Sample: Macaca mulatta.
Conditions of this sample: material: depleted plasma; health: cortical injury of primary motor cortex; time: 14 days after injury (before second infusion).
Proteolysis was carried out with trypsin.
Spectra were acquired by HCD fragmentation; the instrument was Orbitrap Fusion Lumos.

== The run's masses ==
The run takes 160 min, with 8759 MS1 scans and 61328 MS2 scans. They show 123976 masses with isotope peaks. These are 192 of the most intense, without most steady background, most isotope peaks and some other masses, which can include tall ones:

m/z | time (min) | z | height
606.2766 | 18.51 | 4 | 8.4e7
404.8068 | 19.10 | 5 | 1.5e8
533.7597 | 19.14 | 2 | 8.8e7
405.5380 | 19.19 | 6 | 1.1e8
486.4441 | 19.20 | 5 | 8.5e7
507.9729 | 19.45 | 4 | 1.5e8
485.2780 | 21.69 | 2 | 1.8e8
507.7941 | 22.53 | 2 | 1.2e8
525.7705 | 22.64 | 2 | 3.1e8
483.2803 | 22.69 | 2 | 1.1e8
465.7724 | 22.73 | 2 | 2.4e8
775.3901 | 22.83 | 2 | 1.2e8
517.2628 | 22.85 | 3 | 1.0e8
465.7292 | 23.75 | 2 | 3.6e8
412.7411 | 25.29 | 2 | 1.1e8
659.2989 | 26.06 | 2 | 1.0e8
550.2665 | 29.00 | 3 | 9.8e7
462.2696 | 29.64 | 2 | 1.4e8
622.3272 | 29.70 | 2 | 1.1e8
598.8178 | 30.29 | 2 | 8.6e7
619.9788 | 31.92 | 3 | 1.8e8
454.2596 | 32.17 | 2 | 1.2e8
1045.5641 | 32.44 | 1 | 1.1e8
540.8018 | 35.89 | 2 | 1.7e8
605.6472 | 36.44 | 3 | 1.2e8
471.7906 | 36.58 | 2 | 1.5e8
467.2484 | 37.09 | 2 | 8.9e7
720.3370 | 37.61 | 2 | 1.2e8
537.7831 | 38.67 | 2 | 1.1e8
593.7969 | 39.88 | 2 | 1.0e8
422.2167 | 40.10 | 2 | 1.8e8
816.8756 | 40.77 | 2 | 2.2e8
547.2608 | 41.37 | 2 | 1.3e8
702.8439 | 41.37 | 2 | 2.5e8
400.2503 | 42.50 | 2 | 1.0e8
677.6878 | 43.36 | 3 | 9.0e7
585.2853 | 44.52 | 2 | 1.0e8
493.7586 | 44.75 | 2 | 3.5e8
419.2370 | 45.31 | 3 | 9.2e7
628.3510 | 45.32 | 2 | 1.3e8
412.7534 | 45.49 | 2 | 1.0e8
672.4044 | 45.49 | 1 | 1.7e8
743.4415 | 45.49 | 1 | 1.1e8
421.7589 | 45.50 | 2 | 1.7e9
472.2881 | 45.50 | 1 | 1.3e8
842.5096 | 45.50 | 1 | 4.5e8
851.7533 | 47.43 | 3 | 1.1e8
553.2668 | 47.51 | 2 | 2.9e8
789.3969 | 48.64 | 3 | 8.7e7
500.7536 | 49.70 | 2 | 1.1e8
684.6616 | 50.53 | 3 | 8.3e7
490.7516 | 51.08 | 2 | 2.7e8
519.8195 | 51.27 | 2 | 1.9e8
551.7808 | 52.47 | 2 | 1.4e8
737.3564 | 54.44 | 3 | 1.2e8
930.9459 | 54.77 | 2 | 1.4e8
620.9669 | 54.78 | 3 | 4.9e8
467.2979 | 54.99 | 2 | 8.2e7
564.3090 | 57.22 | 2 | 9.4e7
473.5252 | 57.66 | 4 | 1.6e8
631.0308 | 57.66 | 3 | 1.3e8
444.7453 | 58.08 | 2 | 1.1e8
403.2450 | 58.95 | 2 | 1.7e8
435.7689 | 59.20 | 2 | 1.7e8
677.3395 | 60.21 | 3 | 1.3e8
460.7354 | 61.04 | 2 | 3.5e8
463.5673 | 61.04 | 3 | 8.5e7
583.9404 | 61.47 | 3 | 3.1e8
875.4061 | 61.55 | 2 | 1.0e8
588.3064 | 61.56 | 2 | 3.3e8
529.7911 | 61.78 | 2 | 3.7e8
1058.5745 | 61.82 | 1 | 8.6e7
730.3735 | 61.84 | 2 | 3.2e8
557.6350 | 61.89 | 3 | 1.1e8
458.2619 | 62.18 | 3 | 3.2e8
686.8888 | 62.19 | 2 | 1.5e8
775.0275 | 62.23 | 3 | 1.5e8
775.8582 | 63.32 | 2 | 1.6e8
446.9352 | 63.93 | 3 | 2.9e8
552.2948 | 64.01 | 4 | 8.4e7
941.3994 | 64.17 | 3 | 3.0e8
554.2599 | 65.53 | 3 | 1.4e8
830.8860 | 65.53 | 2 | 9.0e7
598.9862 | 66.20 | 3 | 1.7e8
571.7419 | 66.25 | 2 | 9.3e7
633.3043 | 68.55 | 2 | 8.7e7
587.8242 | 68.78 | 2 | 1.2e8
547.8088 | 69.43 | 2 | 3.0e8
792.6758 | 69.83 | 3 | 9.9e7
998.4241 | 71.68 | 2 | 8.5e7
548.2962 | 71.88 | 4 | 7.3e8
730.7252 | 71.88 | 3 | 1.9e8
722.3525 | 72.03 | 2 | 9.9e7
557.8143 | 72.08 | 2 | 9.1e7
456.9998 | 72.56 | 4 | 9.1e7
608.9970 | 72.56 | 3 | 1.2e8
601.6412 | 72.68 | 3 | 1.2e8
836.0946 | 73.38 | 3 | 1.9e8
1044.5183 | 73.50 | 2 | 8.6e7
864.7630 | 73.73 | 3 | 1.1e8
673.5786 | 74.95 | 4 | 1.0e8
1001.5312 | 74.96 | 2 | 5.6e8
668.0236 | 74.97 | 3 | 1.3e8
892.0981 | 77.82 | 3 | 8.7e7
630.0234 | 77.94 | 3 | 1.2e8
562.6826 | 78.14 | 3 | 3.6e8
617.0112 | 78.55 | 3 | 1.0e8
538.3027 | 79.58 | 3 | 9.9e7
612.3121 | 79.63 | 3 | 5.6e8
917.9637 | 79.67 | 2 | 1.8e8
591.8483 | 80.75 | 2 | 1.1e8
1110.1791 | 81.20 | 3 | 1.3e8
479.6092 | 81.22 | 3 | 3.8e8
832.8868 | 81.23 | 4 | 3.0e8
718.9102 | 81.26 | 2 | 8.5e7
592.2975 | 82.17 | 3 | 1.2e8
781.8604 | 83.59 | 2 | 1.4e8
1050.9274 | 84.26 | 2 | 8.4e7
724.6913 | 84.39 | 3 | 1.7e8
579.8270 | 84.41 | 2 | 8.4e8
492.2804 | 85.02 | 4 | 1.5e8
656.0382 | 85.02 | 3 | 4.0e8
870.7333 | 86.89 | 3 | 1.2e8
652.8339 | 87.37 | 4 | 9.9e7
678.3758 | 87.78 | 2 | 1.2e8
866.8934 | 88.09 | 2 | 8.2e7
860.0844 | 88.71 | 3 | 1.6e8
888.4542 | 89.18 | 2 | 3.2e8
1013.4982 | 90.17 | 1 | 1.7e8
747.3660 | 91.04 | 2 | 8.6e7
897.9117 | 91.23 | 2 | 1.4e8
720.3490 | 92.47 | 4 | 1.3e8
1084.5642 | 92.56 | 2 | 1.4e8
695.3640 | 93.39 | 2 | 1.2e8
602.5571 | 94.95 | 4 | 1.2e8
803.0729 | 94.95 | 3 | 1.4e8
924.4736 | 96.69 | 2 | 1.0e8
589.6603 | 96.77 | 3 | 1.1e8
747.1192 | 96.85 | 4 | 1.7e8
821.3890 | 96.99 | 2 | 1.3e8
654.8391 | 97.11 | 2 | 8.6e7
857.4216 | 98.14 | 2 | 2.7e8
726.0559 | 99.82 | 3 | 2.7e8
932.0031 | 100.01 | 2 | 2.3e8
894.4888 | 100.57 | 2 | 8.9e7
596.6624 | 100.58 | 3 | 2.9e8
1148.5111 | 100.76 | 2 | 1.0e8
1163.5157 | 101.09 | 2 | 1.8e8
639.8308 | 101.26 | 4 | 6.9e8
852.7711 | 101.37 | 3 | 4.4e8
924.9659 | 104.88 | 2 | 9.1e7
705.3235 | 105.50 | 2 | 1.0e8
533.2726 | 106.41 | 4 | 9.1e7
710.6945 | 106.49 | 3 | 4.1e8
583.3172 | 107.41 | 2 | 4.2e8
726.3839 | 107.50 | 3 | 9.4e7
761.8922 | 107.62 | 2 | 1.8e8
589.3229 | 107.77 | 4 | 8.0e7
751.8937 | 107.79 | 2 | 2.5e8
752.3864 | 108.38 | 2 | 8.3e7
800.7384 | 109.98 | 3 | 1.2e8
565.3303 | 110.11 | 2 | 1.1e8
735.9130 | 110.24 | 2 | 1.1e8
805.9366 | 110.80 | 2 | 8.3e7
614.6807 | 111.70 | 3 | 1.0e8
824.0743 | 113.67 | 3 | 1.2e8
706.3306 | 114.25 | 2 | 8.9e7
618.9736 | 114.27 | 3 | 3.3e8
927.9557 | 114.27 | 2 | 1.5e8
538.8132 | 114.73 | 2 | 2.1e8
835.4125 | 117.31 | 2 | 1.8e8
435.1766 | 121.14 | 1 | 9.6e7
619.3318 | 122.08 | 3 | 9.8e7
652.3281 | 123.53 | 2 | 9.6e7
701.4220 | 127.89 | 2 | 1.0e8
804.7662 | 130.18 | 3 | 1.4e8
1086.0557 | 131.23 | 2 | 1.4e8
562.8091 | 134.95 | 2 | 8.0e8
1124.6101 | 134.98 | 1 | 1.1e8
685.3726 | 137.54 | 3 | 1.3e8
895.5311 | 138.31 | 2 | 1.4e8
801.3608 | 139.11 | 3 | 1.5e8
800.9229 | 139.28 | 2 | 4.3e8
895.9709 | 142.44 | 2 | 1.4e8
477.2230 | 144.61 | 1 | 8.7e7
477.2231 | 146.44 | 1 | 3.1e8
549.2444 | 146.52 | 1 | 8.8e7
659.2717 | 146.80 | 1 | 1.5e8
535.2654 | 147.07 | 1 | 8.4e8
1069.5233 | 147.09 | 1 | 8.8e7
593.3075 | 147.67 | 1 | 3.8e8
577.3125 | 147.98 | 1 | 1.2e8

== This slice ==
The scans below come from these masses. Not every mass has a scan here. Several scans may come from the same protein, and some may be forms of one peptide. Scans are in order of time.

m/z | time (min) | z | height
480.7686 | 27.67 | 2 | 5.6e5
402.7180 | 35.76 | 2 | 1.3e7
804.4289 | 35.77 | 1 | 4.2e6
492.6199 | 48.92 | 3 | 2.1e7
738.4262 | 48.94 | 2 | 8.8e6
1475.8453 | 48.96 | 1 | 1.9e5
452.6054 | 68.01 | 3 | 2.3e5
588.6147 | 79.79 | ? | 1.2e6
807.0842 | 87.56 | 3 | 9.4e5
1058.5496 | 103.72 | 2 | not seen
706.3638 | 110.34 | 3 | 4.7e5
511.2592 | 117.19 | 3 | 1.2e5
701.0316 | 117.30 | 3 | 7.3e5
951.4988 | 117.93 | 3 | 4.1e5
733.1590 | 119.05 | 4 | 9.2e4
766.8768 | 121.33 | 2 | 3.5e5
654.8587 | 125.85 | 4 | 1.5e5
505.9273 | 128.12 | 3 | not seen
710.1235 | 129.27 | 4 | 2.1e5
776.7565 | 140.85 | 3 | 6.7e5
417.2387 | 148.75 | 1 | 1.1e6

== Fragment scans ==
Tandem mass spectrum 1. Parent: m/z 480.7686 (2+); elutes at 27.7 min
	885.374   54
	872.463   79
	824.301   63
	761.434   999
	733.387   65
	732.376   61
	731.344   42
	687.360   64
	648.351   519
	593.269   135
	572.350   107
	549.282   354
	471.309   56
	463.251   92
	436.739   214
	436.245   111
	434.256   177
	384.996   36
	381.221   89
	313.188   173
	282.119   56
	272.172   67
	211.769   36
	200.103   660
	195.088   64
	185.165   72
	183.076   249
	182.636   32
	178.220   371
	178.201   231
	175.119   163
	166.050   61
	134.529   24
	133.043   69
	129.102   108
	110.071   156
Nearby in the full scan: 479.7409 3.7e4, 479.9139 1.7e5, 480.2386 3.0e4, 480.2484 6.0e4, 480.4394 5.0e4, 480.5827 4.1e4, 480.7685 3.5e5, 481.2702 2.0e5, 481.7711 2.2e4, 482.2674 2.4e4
Marked peaks: y1 at 175.119, y3 at 434.256, y4 at 549.282, y5 at 648.351, y6 at 761.434, y6²⁺ at 381.221, b2 at 200.103, b3 at 313.188, y7-NH3 at 872.463, y7-H2O²⁺ at 436.245, y7-NH3²⁺ at 436.739, b2-NH3 at 183.076
Proposed peptide: AQLVDMKR - 0.99
Source protein: Fibrinogen alpha chain (FGA, F6UZ60)

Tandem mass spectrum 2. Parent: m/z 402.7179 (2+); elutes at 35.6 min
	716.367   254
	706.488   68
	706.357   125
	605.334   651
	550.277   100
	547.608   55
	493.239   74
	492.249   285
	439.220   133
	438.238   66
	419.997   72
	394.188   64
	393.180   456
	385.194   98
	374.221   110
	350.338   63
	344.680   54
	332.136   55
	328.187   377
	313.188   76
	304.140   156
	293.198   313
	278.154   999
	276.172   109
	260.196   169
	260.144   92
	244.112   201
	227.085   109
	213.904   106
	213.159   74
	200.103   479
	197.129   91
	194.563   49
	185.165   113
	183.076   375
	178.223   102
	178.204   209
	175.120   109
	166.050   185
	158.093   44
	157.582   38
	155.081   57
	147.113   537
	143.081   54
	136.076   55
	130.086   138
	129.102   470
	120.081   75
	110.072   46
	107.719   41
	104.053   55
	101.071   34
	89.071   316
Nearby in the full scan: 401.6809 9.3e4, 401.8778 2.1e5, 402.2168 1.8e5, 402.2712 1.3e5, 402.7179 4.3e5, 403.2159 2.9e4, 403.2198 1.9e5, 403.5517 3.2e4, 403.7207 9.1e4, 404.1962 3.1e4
Compared with scan 1, this peptide measures about 156.10 Da lighter. Shared peaks include that scan's b2 and b3. Shifted by that mass: scan 1's y3 to 278.154 (y2 here), y4 to 393.180 (y3 here), y5 to 492.249 (y4 here), y6 to 605.334 (y5 here).
Marked peaks: y1 at 147.113, y2 at 278.154, y3 at 393.180, y4 at 492.249, y5 at 605.334, b2 at 200.103, b3 at 313.188, y1-H2O at 129.102, y1-NH3 at 130.086, y2-H2O at 260.144, y6-NH3 at 716.367, b2-NH3 at 183.076, LV-CO internal at 185.165, LV internal at 213.159, LVD internal at 328.187, imm Q at 101.071, imm M at 104.053
Proposed peptide: AQLVDMK - 0.99
Source protein: Fibrinogen alpha chain (FGA, F6UZ60)

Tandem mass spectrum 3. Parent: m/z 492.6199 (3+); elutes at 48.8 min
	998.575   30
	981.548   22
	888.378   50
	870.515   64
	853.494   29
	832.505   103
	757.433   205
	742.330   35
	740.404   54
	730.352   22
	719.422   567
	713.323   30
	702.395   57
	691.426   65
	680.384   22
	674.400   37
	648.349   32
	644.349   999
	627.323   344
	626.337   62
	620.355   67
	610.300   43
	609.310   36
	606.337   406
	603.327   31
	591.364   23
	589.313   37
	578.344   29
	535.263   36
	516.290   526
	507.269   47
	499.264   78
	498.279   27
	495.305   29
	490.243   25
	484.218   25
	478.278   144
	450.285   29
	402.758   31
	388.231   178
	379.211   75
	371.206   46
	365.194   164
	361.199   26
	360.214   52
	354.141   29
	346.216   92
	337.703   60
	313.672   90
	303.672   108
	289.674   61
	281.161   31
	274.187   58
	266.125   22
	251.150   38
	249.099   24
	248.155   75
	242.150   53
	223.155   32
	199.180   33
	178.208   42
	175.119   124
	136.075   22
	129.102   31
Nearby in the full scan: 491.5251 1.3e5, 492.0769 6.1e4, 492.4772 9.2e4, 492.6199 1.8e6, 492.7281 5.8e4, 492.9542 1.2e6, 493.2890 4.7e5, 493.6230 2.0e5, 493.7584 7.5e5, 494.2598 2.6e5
Marked peaks: y1 at 175.119, y2 at 274.187, y3 at 388.231, y4 at 516.290, y5 at 644.349, y6 at 757.433, y7 at 870.515, y8 at 998.575, b3 at 365.194, b4 at 478.278, b5 at 606.337, b5²⁺ at 303.672, b6 at 719.422, b6²⁺ at 360.214, b7 at 832.505, y3-NH3 at 371.206, y4-H2O at 498.279, y4-NH3 at 499.264, y5-NH3 at 627.323, y6-NH3 at 740.404, y7-NH3 at 853.494, y8-NH3 at 981.548, y11-NH3²⁺ at 680.384, b5-NH3 at 589.313, b6-NH3 at 702.395, a4 at 450.285, a5 at 578.344, a6 at 691.426, HI-CO internal at 223.155, IQ internal at 242.150, HI internal at 251.150, QH internal at 266.125, QHI internal at 379.211, QHIQ internal at 507.269
Proposed peptide: VQHIQLLQQNVR - 0.99
Source protein: Fibrinogen alpha chain (FGA, F6UZ60)

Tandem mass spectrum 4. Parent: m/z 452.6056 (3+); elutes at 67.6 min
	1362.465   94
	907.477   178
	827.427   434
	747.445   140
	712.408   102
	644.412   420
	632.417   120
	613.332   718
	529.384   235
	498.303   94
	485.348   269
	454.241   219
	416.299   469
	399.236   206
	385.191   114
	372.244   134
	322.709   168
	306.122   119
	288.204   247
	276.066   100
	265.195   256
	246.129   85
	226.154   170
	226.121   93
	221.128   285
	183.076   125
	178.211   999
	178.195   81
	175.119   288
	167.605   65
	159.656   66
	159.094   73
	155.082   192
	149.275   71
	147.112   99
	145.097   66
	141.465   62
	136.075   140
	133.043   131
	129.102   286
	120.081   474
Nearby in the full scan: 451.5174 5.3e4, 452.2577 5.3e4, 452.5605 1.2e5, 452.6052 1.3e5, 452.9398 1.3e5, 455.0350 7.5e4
Marked peaks: y1 at 175.119, y2 at 288.204, y3 at 416.299, y4 at 529.384, y4²⁺ at 265.195, y5 at 644.412, y5²⁺ at 322.709, y6²⁺ at 372.244, b3 at 399.236, b4 at 498.303, b5 at 613.332, b7 at 827.427
Proposed peptide: RLEVDVDIKIR - 0.99
Source protein: Fibrinogen alpha chain (FGA, F6UZ60)

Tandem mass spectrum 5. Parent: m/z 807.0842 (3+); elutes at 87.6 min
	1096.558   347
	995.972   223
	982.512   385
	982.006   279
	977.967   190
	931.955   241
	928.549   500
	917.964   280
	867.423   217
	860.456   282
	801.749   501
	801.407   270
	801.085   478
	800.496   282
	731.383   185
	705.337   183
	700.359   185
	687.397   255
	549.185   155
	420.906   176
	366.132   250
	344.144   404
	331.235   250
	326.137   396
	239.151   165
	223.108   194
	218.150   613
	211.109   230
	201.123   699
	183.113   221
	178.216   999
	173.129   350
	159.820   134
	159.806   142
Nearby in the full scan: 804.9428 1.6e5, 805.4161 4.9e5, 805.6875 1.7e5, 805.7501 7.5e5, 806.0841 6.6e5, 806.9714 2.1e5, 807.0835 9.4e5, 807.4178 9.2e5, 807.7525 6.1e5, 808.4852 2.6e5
Marked peaks: y2 at 218.150, y3 at 331.235, y6 at 687.397, y7 at 800.496, y8 at 928.549, y14²⁺ at 860.456, y15²⁺ at 917.964, y16²⁺ at 982.006, b3 at 344.144, b6 at 700.359, b2-H2O at 211.109, b3-H2O at 326.137, a2 at 201.123, precursor-H2O³⁺ at 801.085, precursor-NH3³⁺ at 801.407, y16²⁺+i at 982.512
Proposed peptide: EVDLKDYEDQQKQLEQVIAK - 0.90
Source protein: Fibrinogen alpha chain (FGA, F6UZ60)

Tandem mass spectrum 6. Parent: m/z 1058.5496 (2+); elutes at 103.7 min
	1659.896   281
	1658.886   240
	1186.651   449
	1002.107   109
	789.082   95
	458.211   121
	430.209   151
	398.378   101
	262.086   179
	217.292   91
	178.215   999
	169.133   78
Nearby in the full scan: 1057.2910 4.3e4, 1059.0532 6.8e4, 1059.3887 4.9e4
Marked peaks: y10 at 1186.651, y14 at 1658.886, b2 at 262.086, b4 at 458.211, a4 at 430.209, y14+i at 1659.896
Proposed peptide: M(ox)NPVPDLFPPNFKSQLQK - 0.60
Source protein: Fibrinogen alpha chain (FGA, F6UZ60), if the peptide is right

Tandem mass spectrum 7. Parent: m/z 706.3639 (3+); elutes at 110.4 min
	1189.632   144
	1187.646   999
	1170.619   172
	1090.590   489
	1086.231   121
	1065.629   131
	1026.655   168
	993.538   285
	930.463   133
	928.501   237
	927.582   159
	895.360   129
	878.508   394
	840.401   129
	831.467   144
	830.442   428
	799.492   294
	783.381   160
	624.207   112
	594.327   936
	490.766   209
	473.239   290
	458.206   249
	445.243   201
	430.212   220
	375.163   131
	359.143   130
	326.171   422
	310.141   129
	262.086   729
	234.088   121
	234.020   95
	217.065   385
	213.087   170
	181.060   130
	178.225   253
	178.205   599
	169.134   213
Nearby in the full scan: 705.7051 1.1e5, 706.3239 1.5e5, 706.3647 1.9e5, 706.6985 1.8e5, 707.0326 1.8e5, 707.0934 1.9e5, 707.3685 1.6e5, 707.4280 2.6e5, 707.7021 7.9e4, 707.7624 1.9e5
Marked peaks: y7 at 878.508, y8 at 993.538, y9 at 1090.590, y10 at 1187.646, y10²⁺ at 594.327, y14²⁺ at 830.442, y16²⁺ at 928.501, b2 at 262.086, b3 at 359.143, b4 at 458.206, b7 at 783.381, y10-NH3 at 1170.619, a2 at 234.088, a4 at 430.212, PD internal at 213.087, PPN(deam) internal at 310.141, PDL internal at 326.171, PDLF internal at 473.239
Proposed peptide: M(ox)NPVPDLFPPN(deam)FKSQLQK - 0.85
Source protein: Fibrinogen alpha chain (FGA, F6UZ60)

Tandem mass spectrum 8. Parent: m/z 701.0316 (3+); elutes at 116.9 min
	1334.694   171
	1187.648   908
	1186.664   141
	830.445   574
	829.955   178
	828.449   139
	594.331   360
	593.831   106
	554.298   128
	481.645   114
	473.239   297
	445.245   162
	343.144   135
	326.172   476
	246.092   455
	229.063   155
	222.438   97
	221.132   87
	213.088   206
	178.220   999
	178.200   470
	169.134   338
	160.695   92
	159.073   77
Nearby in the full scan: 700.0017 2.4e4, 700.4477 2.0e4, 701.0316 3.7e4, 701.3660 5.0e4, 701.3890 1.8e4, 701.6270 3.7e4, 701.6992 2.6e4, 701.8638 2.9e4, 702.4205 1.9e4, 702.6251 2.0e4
Relative to scan 7, the neutral mass is about 16.00 Da lighter. Recurring here: scan 7's y10, y10²⁺ and y14²⁺. Moved by the same mass: scan 7's b2 to 246.092, b3 to 343.144.
Marked peaks: y10 at 1187.648, y10²⁺ at 594.331, y14²⁺ at 830.445, b2 at 246.092, b3 at 343.144, b2-NH3 at 229.063, PD internal at 213.088, PDL internal at 326.172, PDLF internal at 473.239
Proposed peptide: MNPVPDLFPPN(deam)FKSQLQK - 0.60; alternatively MNPVPDLFPPNFKSQLQ(deam)K - 0.10; alternatively MNPVPDLFPPNFKSQ(deam)LQK - 0.10
Localization is not certain.
Source protein: Fibrinogen alpha chain (FGA, F6UZ60), if the peptide is right

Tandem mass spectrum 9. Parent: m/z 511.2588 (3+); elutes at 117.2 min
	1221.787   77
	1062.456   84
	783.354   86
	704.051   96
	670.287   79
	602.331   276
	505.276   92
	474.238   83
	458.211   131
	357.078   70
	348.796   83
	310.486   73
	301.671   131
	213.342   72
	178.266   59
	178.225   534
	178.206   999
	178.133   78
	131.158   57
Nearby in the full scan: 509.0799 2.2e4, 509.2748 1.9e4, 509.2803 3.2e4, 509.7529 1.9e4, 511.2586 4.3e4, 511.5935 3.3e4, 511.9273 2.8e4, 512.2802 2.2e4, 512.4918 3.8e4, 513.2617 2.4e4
Relative to scan 7, the neutral mass is about 585.32 Da lighter. Recurring here: scan 7's b4. Moved by the same mass, divided by the ion's charge: that scan's y9 to 505.276 (y4 here), y10 to 602.331 (y5 here), y10²⁺ to 301.671 (y5²⁺ here).
Marked peaks: y4 at 505.276, y5 at 602.331, y5²⁺ at 301.671, b4 at 458.211, b6 at 670.287
Proposed peptide: M(ox)NPVPDLFPPNFK - 0.90
Source protein: Fibrinogen alpha chain (FGA, F6UZ60)

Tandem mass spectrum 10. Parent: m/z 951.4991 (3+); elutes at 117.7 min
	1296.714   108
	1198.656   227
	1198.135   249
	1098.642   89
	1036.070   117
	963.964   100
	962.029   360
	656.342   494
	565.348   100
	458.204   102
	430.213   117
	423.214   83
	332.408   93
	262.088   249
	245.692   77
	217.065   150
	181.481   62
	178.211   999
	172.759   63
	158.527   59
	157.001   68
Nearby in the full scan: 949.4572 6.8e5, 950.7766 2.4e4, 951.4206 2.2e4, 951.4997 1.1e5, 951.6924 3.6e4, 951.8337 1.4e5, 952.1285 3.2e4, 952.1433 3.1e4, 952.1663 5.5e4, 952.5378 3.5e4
Compared with scan 7, this peptide measures about 735.41 Da heavier. Recurring here: that scan's b2 and b4. Moved by the same mass, divided by the ion's charge: that scan's y10²⁺ to 962.029 (y16²⁺ here), y14²⁺ to 1198.135 (y20²⁺ here).
Marked peaks: y5 at 656.342, y16²⁺ at 962.029, y20²⁺ at 1198.135, b2 at 262.088, b4 at 458.204, a4 at 430.213
Proposed peptide: M(ox)NPVPDLFPPNFKSQLQKVPPEWK - 0.60
Source protein: Fibrinogen alpha chain (FGA, F6UZ60), if the peptide is right

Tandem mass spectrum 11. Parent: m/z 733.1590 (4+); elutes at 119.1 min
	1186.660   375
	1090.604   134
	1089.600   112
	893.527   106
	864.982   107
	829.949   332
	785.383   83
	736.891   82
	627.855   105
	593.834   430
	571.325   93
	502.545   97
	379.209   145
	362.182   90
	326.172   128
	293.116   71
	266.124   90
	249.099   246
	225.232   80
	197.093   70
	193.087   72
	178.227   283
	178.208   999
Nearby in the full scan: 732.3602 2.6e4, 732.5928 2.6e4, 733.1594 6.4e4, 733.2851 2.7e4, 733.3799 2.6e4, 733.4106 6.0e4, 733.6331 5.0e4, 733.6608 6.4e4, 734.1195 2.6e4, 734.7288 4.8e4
Marked peaks: y9 at 1089.600, y10 at 1186.660, y10²⁺ at 593.834, y14²⁺ at 829.949, b2 at 266.124, b3 at 379.209, b2-NH3 at 249.099, b3-NH3 at 362.182, b11-NH3²⁺ at 627.855, PDL internal at 326.172, y9+i at 1090.604
Proposed peptide: QHLPLIKMNPVPDLFPPNFKSQLQK - 0.60
Source protein: Fibrinogen alpha chain (FGA, F6UZ60), if the peptide is right

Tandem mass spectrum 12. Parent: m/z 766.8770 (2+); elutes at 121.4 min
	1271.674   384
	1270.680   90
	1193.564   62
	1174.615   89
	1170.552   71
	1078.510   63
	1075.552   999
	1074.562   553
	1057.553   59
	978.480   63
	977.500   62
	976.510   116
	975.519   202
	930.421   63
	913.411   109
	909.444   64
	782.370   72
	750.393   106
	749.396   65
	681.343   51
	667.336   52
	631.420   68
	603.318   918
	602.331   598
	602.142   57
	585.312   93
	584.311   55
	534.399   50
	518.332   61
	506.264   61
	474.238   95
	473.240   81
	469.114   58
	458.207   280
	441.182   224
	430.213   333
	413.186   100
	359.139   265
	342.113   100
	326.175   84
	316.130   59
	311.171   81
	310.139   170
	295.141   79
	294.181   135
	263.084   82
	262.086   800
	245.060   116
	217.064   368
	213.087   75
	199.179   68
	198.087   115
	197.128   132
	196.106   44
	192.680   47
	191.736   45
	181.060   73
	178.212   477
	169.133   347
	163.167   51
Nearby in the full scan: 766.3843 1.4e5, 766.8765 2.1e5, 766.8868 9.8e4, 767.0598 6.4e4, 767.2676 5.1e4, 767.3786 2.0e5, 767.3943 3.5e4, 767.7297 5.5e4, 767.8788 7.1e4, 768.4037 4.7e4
Compared with scan 9, this peptide measures about 0.98 Da heavier. Shared peaks include that scan's b4. Moved by the same mass: scan 9's y4 to 506.264, y5 to 603.318.
Marked peaks: y2 at 294.181, y4 at 506.264, y5 at 603.318, y6 at 750.393, y8 at 978.480, y9 at 1075.552, y10 at 1174.615, y11 at 1271.674, b2 at 262.086, b3 at 359.139, b4 at 458.207, y9-H2O at 1057.553, b2-CH4SO at 198.087, b2-NH3 at 245.060, b3-CH4SO at 295.141, b3-NH3 at 342.113, b4-NH3 at 441.182, b8-NH3 at 913.411, a4 at 430.213, PV-CO internal at 169.133, PV internal at 197.128, PD internal at 213.087, PPN(deam) internal at 310.139, NPV internal at 311.171, PDL internal at 326.175, PDLF internal at 473.240
Proposed peptide: M(ox)NPVPDLFPPN(deam)FK - 0.90
Source protein: Fibrinogen alpha chain (FGA, F6UZ60)

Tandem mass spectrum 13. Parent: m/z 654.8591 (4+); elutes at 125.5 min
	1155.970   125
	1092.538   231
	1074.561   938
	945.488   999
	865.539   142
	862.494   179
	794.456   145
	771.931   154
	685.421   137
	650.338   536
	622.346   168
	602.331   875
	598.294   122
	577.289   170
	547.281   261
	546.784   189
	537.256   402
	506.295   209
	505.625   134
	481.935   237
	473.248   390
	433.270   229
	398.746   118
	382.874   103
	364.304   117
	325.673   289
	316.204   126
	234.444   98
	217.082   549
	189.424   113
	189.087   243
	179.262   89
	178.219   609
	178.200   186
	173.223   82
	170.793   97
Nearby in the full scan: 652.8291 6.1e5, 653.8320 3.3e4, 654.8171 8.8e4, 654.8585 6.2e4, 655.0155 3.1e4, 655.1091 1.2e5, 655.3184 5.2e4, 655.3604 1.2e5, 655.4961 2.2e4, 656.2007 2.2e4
Marked peaks: y5 at 602.331, y7 at 862.494, y9 at 1074.561, b4 at 537.256, b5 at 650.338, b5²⁺ at 325.673, b12³⁺ at 481.935, b13²⁺ at 771.931, a5 at 622.346
Proposed peptide: DRQHLPLIKMNPVPDLFPPNFK - 0.90
Source protein: Fibrinogen alpha chain (FGA, F6UZ60)

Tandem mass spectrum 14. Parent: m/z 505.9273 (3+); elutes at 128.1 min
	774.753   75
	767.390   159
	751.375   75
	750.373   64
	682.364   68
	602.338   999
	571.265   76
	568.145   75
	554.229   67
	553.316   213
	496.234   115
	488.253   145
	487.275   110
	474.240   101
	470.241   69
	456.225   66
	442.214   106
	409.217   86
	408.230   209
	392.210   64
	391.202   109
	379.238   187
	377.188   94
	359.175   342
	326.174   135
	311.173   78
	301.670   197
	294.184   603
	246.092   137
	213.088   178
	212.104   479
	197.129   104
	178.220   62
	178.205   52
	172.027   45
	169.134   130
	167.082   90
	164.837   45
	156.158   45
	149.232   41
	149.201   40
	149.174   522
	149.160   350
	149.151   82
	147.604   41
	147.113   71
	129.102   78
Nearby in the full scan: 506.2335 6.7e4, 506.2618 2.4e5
Relative to scan 9, this peptide measures about 15.99 Da lighter. Recurring here: that scan's y5 and y5²⁺. Shifted by that mass: scan 9's b4 to 442.214.
Marked peaks: y1 at 147.113, y2 at 294.184, y3 at 408.230, y5 at 602.338, y5²⁺ at 301.670, b2 at 246.092, b4 at 442.214, b7 at 767.390, y1-H2O at 129.102, y3-NH3 at 391.202, y4-NH3 at 488.253, NPV internal at 311.173, PDL internal at 326.174, PNF internal at 359.175, FPPN internal at 456.225
Proposed peptide: MNPVPDLFPPNFK - 0.99
Source protein: Fibrinogen alpha chain (FGA, F6UZ60)

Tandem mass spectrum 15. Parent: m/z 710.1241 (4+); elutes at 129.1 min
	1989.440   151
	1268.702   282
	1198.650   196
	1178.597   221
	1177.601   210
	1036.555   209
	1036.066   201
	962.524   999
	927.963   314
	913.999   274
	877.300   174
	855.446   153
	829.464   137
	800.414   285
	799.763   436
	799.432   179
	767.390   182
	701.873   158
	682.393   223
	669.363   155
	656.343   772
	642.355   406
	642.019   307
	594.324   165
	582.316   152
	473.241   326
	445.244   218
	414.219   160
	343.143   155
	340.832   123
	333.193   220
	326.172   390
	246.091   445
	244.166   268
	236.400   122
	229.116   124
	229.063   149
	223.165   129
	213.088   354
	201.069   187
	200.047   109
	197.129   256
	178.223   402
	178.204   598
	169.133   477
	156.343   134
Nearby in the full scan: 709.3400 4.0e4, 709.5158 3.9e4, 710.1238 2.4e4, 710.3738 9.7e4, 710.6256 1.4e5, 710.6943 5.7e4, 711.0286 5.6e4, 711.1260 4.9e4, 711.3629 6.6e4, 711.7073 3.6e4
Compared with scan 14, the neutral mass is about 1321.71 Da heavier. The peaks in common include scan 14's b2 and b7. Shifted by that mass, divided by the ion's charge: scan 14's y5²⁺ to 962.524 (y16²⁺ here).
Marked peaks: y2 at 333.193, y5 at 656.343, y15²⁺ at 913.999, y16²⁺ at 962.524, y16³⁺ at 642.019, y17²⁺ at 1036.066, y20²⁺ at 1198.650, y20³⁺ at 799.432, b2 at 246.091, b3 at 343.143, b7 at 767.390, b2-NH3 at 229.063, PDL internal at 326.172, PDLF internal at 473.241, PVPDLF internal at 669.363, y16³⁺+i at 642.355, y20³⁺+i at 799.763
Proposed peptide: MNPVPDLFPPN(deam)FKSQLQKVPPEWK - 0.65; alternatively MNPVPDLFPPNFKSQLQ(deam)KVPPEWK - 0.10; alternatively MNPVPDLFPPNFKSQ(deam)LQKVPPEWK - 0.10
Localization is not certain.
Source protein: Fibrinogen alpha chain (FGA, F6UZ60), if the peptide is right

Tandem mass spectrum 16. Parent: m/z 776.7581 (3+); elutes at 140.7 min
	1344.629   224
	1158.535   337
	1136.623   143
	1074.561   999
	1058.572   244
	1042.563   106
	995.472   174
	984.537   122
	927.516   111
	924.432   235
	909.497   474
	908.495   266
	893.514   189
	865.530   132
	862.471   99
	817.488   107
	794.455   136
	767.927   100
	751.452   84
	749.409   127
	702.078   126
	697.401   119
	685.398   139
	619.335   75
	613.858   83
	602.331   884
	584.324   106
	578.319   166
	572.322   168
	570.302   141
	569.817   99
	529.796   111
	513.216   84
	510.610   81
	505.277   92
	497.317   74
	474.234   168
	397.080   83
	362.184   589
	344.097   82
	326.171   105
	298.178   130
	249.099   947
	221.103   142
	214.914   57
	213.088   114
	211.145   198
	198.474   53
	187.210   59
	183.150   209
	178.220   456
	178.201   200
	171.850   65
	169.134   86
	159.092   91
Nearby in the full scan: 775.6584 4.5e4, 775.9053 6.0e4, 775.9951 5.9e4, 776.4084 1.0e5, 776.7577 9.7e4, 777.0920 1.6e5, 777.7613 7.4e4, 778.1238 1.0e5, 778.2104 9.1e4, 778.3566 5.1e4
Against scan 13, the neutral mass is about 288.15 Da lighter. Shared peaks include that scan's y5 and y9. Moved by the same mass: that scan's b4 to 249.099 (b2 here), b5 to 362.184 (b3 here).
Marked peaks: y4 at 505.277, y5 at 602.331, y6 at 749.409, y7 at 862.471, y9 at 1074.561, b2 at 249.099, b3 at 362.184, b5 at 572.322, b6 at 685.398, b9 at 1058.572, b9²⁺ at 529.796, b10²⁺ at 578.319, b8-NH3 at 927.516, b10-NH3²⁺ at 569.817, b11-NH3²⁺ at 619.335, a2 at 221.103, LP-CO internal at 183.150, LP internal at 211.145, PD internal at 213.088, PDL internal at 326.171
Proposed peptide: (pyro)-QHLPLIKMNPVPDLFPPNFK - 0.99
Source protein: Fibrinogen alpha chain (FGA, F6UZ60)

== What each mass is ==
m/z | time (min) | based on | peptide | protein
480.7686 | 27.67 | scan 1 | AQLVDMKR | FGA
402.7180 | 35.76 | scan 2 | AQLVDMK | FGA
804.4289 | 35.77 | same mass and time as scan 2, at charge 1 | AQLVDMK | FGA
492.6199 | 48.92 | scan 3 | VQHIQLLQQNVR | FGA
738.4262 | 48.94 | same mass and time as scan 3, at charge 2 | VQHIQLLQQNVR | FGA
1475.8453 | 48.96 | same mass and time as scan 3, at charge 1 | VQHIQLLQQNVR | FGA
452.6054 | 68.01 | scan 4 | RLEVDVDIKIR | FGA
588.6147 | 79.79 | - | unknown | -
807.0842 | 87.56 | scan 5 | EVDLKDYEDQQKQLEQVIAK | FGA
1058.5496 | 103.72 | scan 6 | M(ox)NPVPDLFPPNFKSQLQK (uncertain) | FGA, if the peptide is right
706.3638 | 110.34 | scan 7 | M(ox)NPVPDLFPPN(deam)FKSQLQK | FGA
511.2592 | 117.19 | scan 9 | M(ox)NPVPDLFPPNFK | FGA
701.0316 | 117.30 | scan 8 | MNPVPDLFPPN(deam)FKSQLQK (uncertain) | FGA, if the peptide is right
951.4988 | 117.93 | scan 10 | M(ox)NPVPDLFPPNFKSQLQKVPPEWK (uncertain) | FGA, if the peptide is right
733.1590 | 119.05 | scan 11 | QHLPLIKMNPVPDLFPPNFKSQLQK (uncertain) | FGA, if the peptide is right
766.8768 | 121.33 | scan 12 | M(ox)NPVPDLFPPN(deam)FK | FGA
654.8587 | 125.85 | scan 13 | DRQHLPLIKMNPVPDLFPPNFK | FGA
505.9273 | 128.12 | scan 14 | MNPVPDLFPPNFK | FGA
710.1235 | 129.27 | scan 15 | MNPVPDLFPPN(deam)FKSQLQKVPPEWK (uncertain) | FGA, if the peptide is right
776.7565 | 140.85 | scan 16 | (pyro)-QHLPLIKMNPVPDLFPPNFK | FGA
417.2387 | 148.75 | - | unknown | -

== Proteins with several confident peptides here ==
- Scans 1, 2, 3, 4, 5, 7, 9, 12, 13, 14 and 16: 9 peptides of Fibrinogen alpha chain (FGA, F6UZ60). These scans cover residues 176-205, 218-237 and 244-270 of its 928 residues. Scans 6, 8, 10, 11 and 15 may belong here too.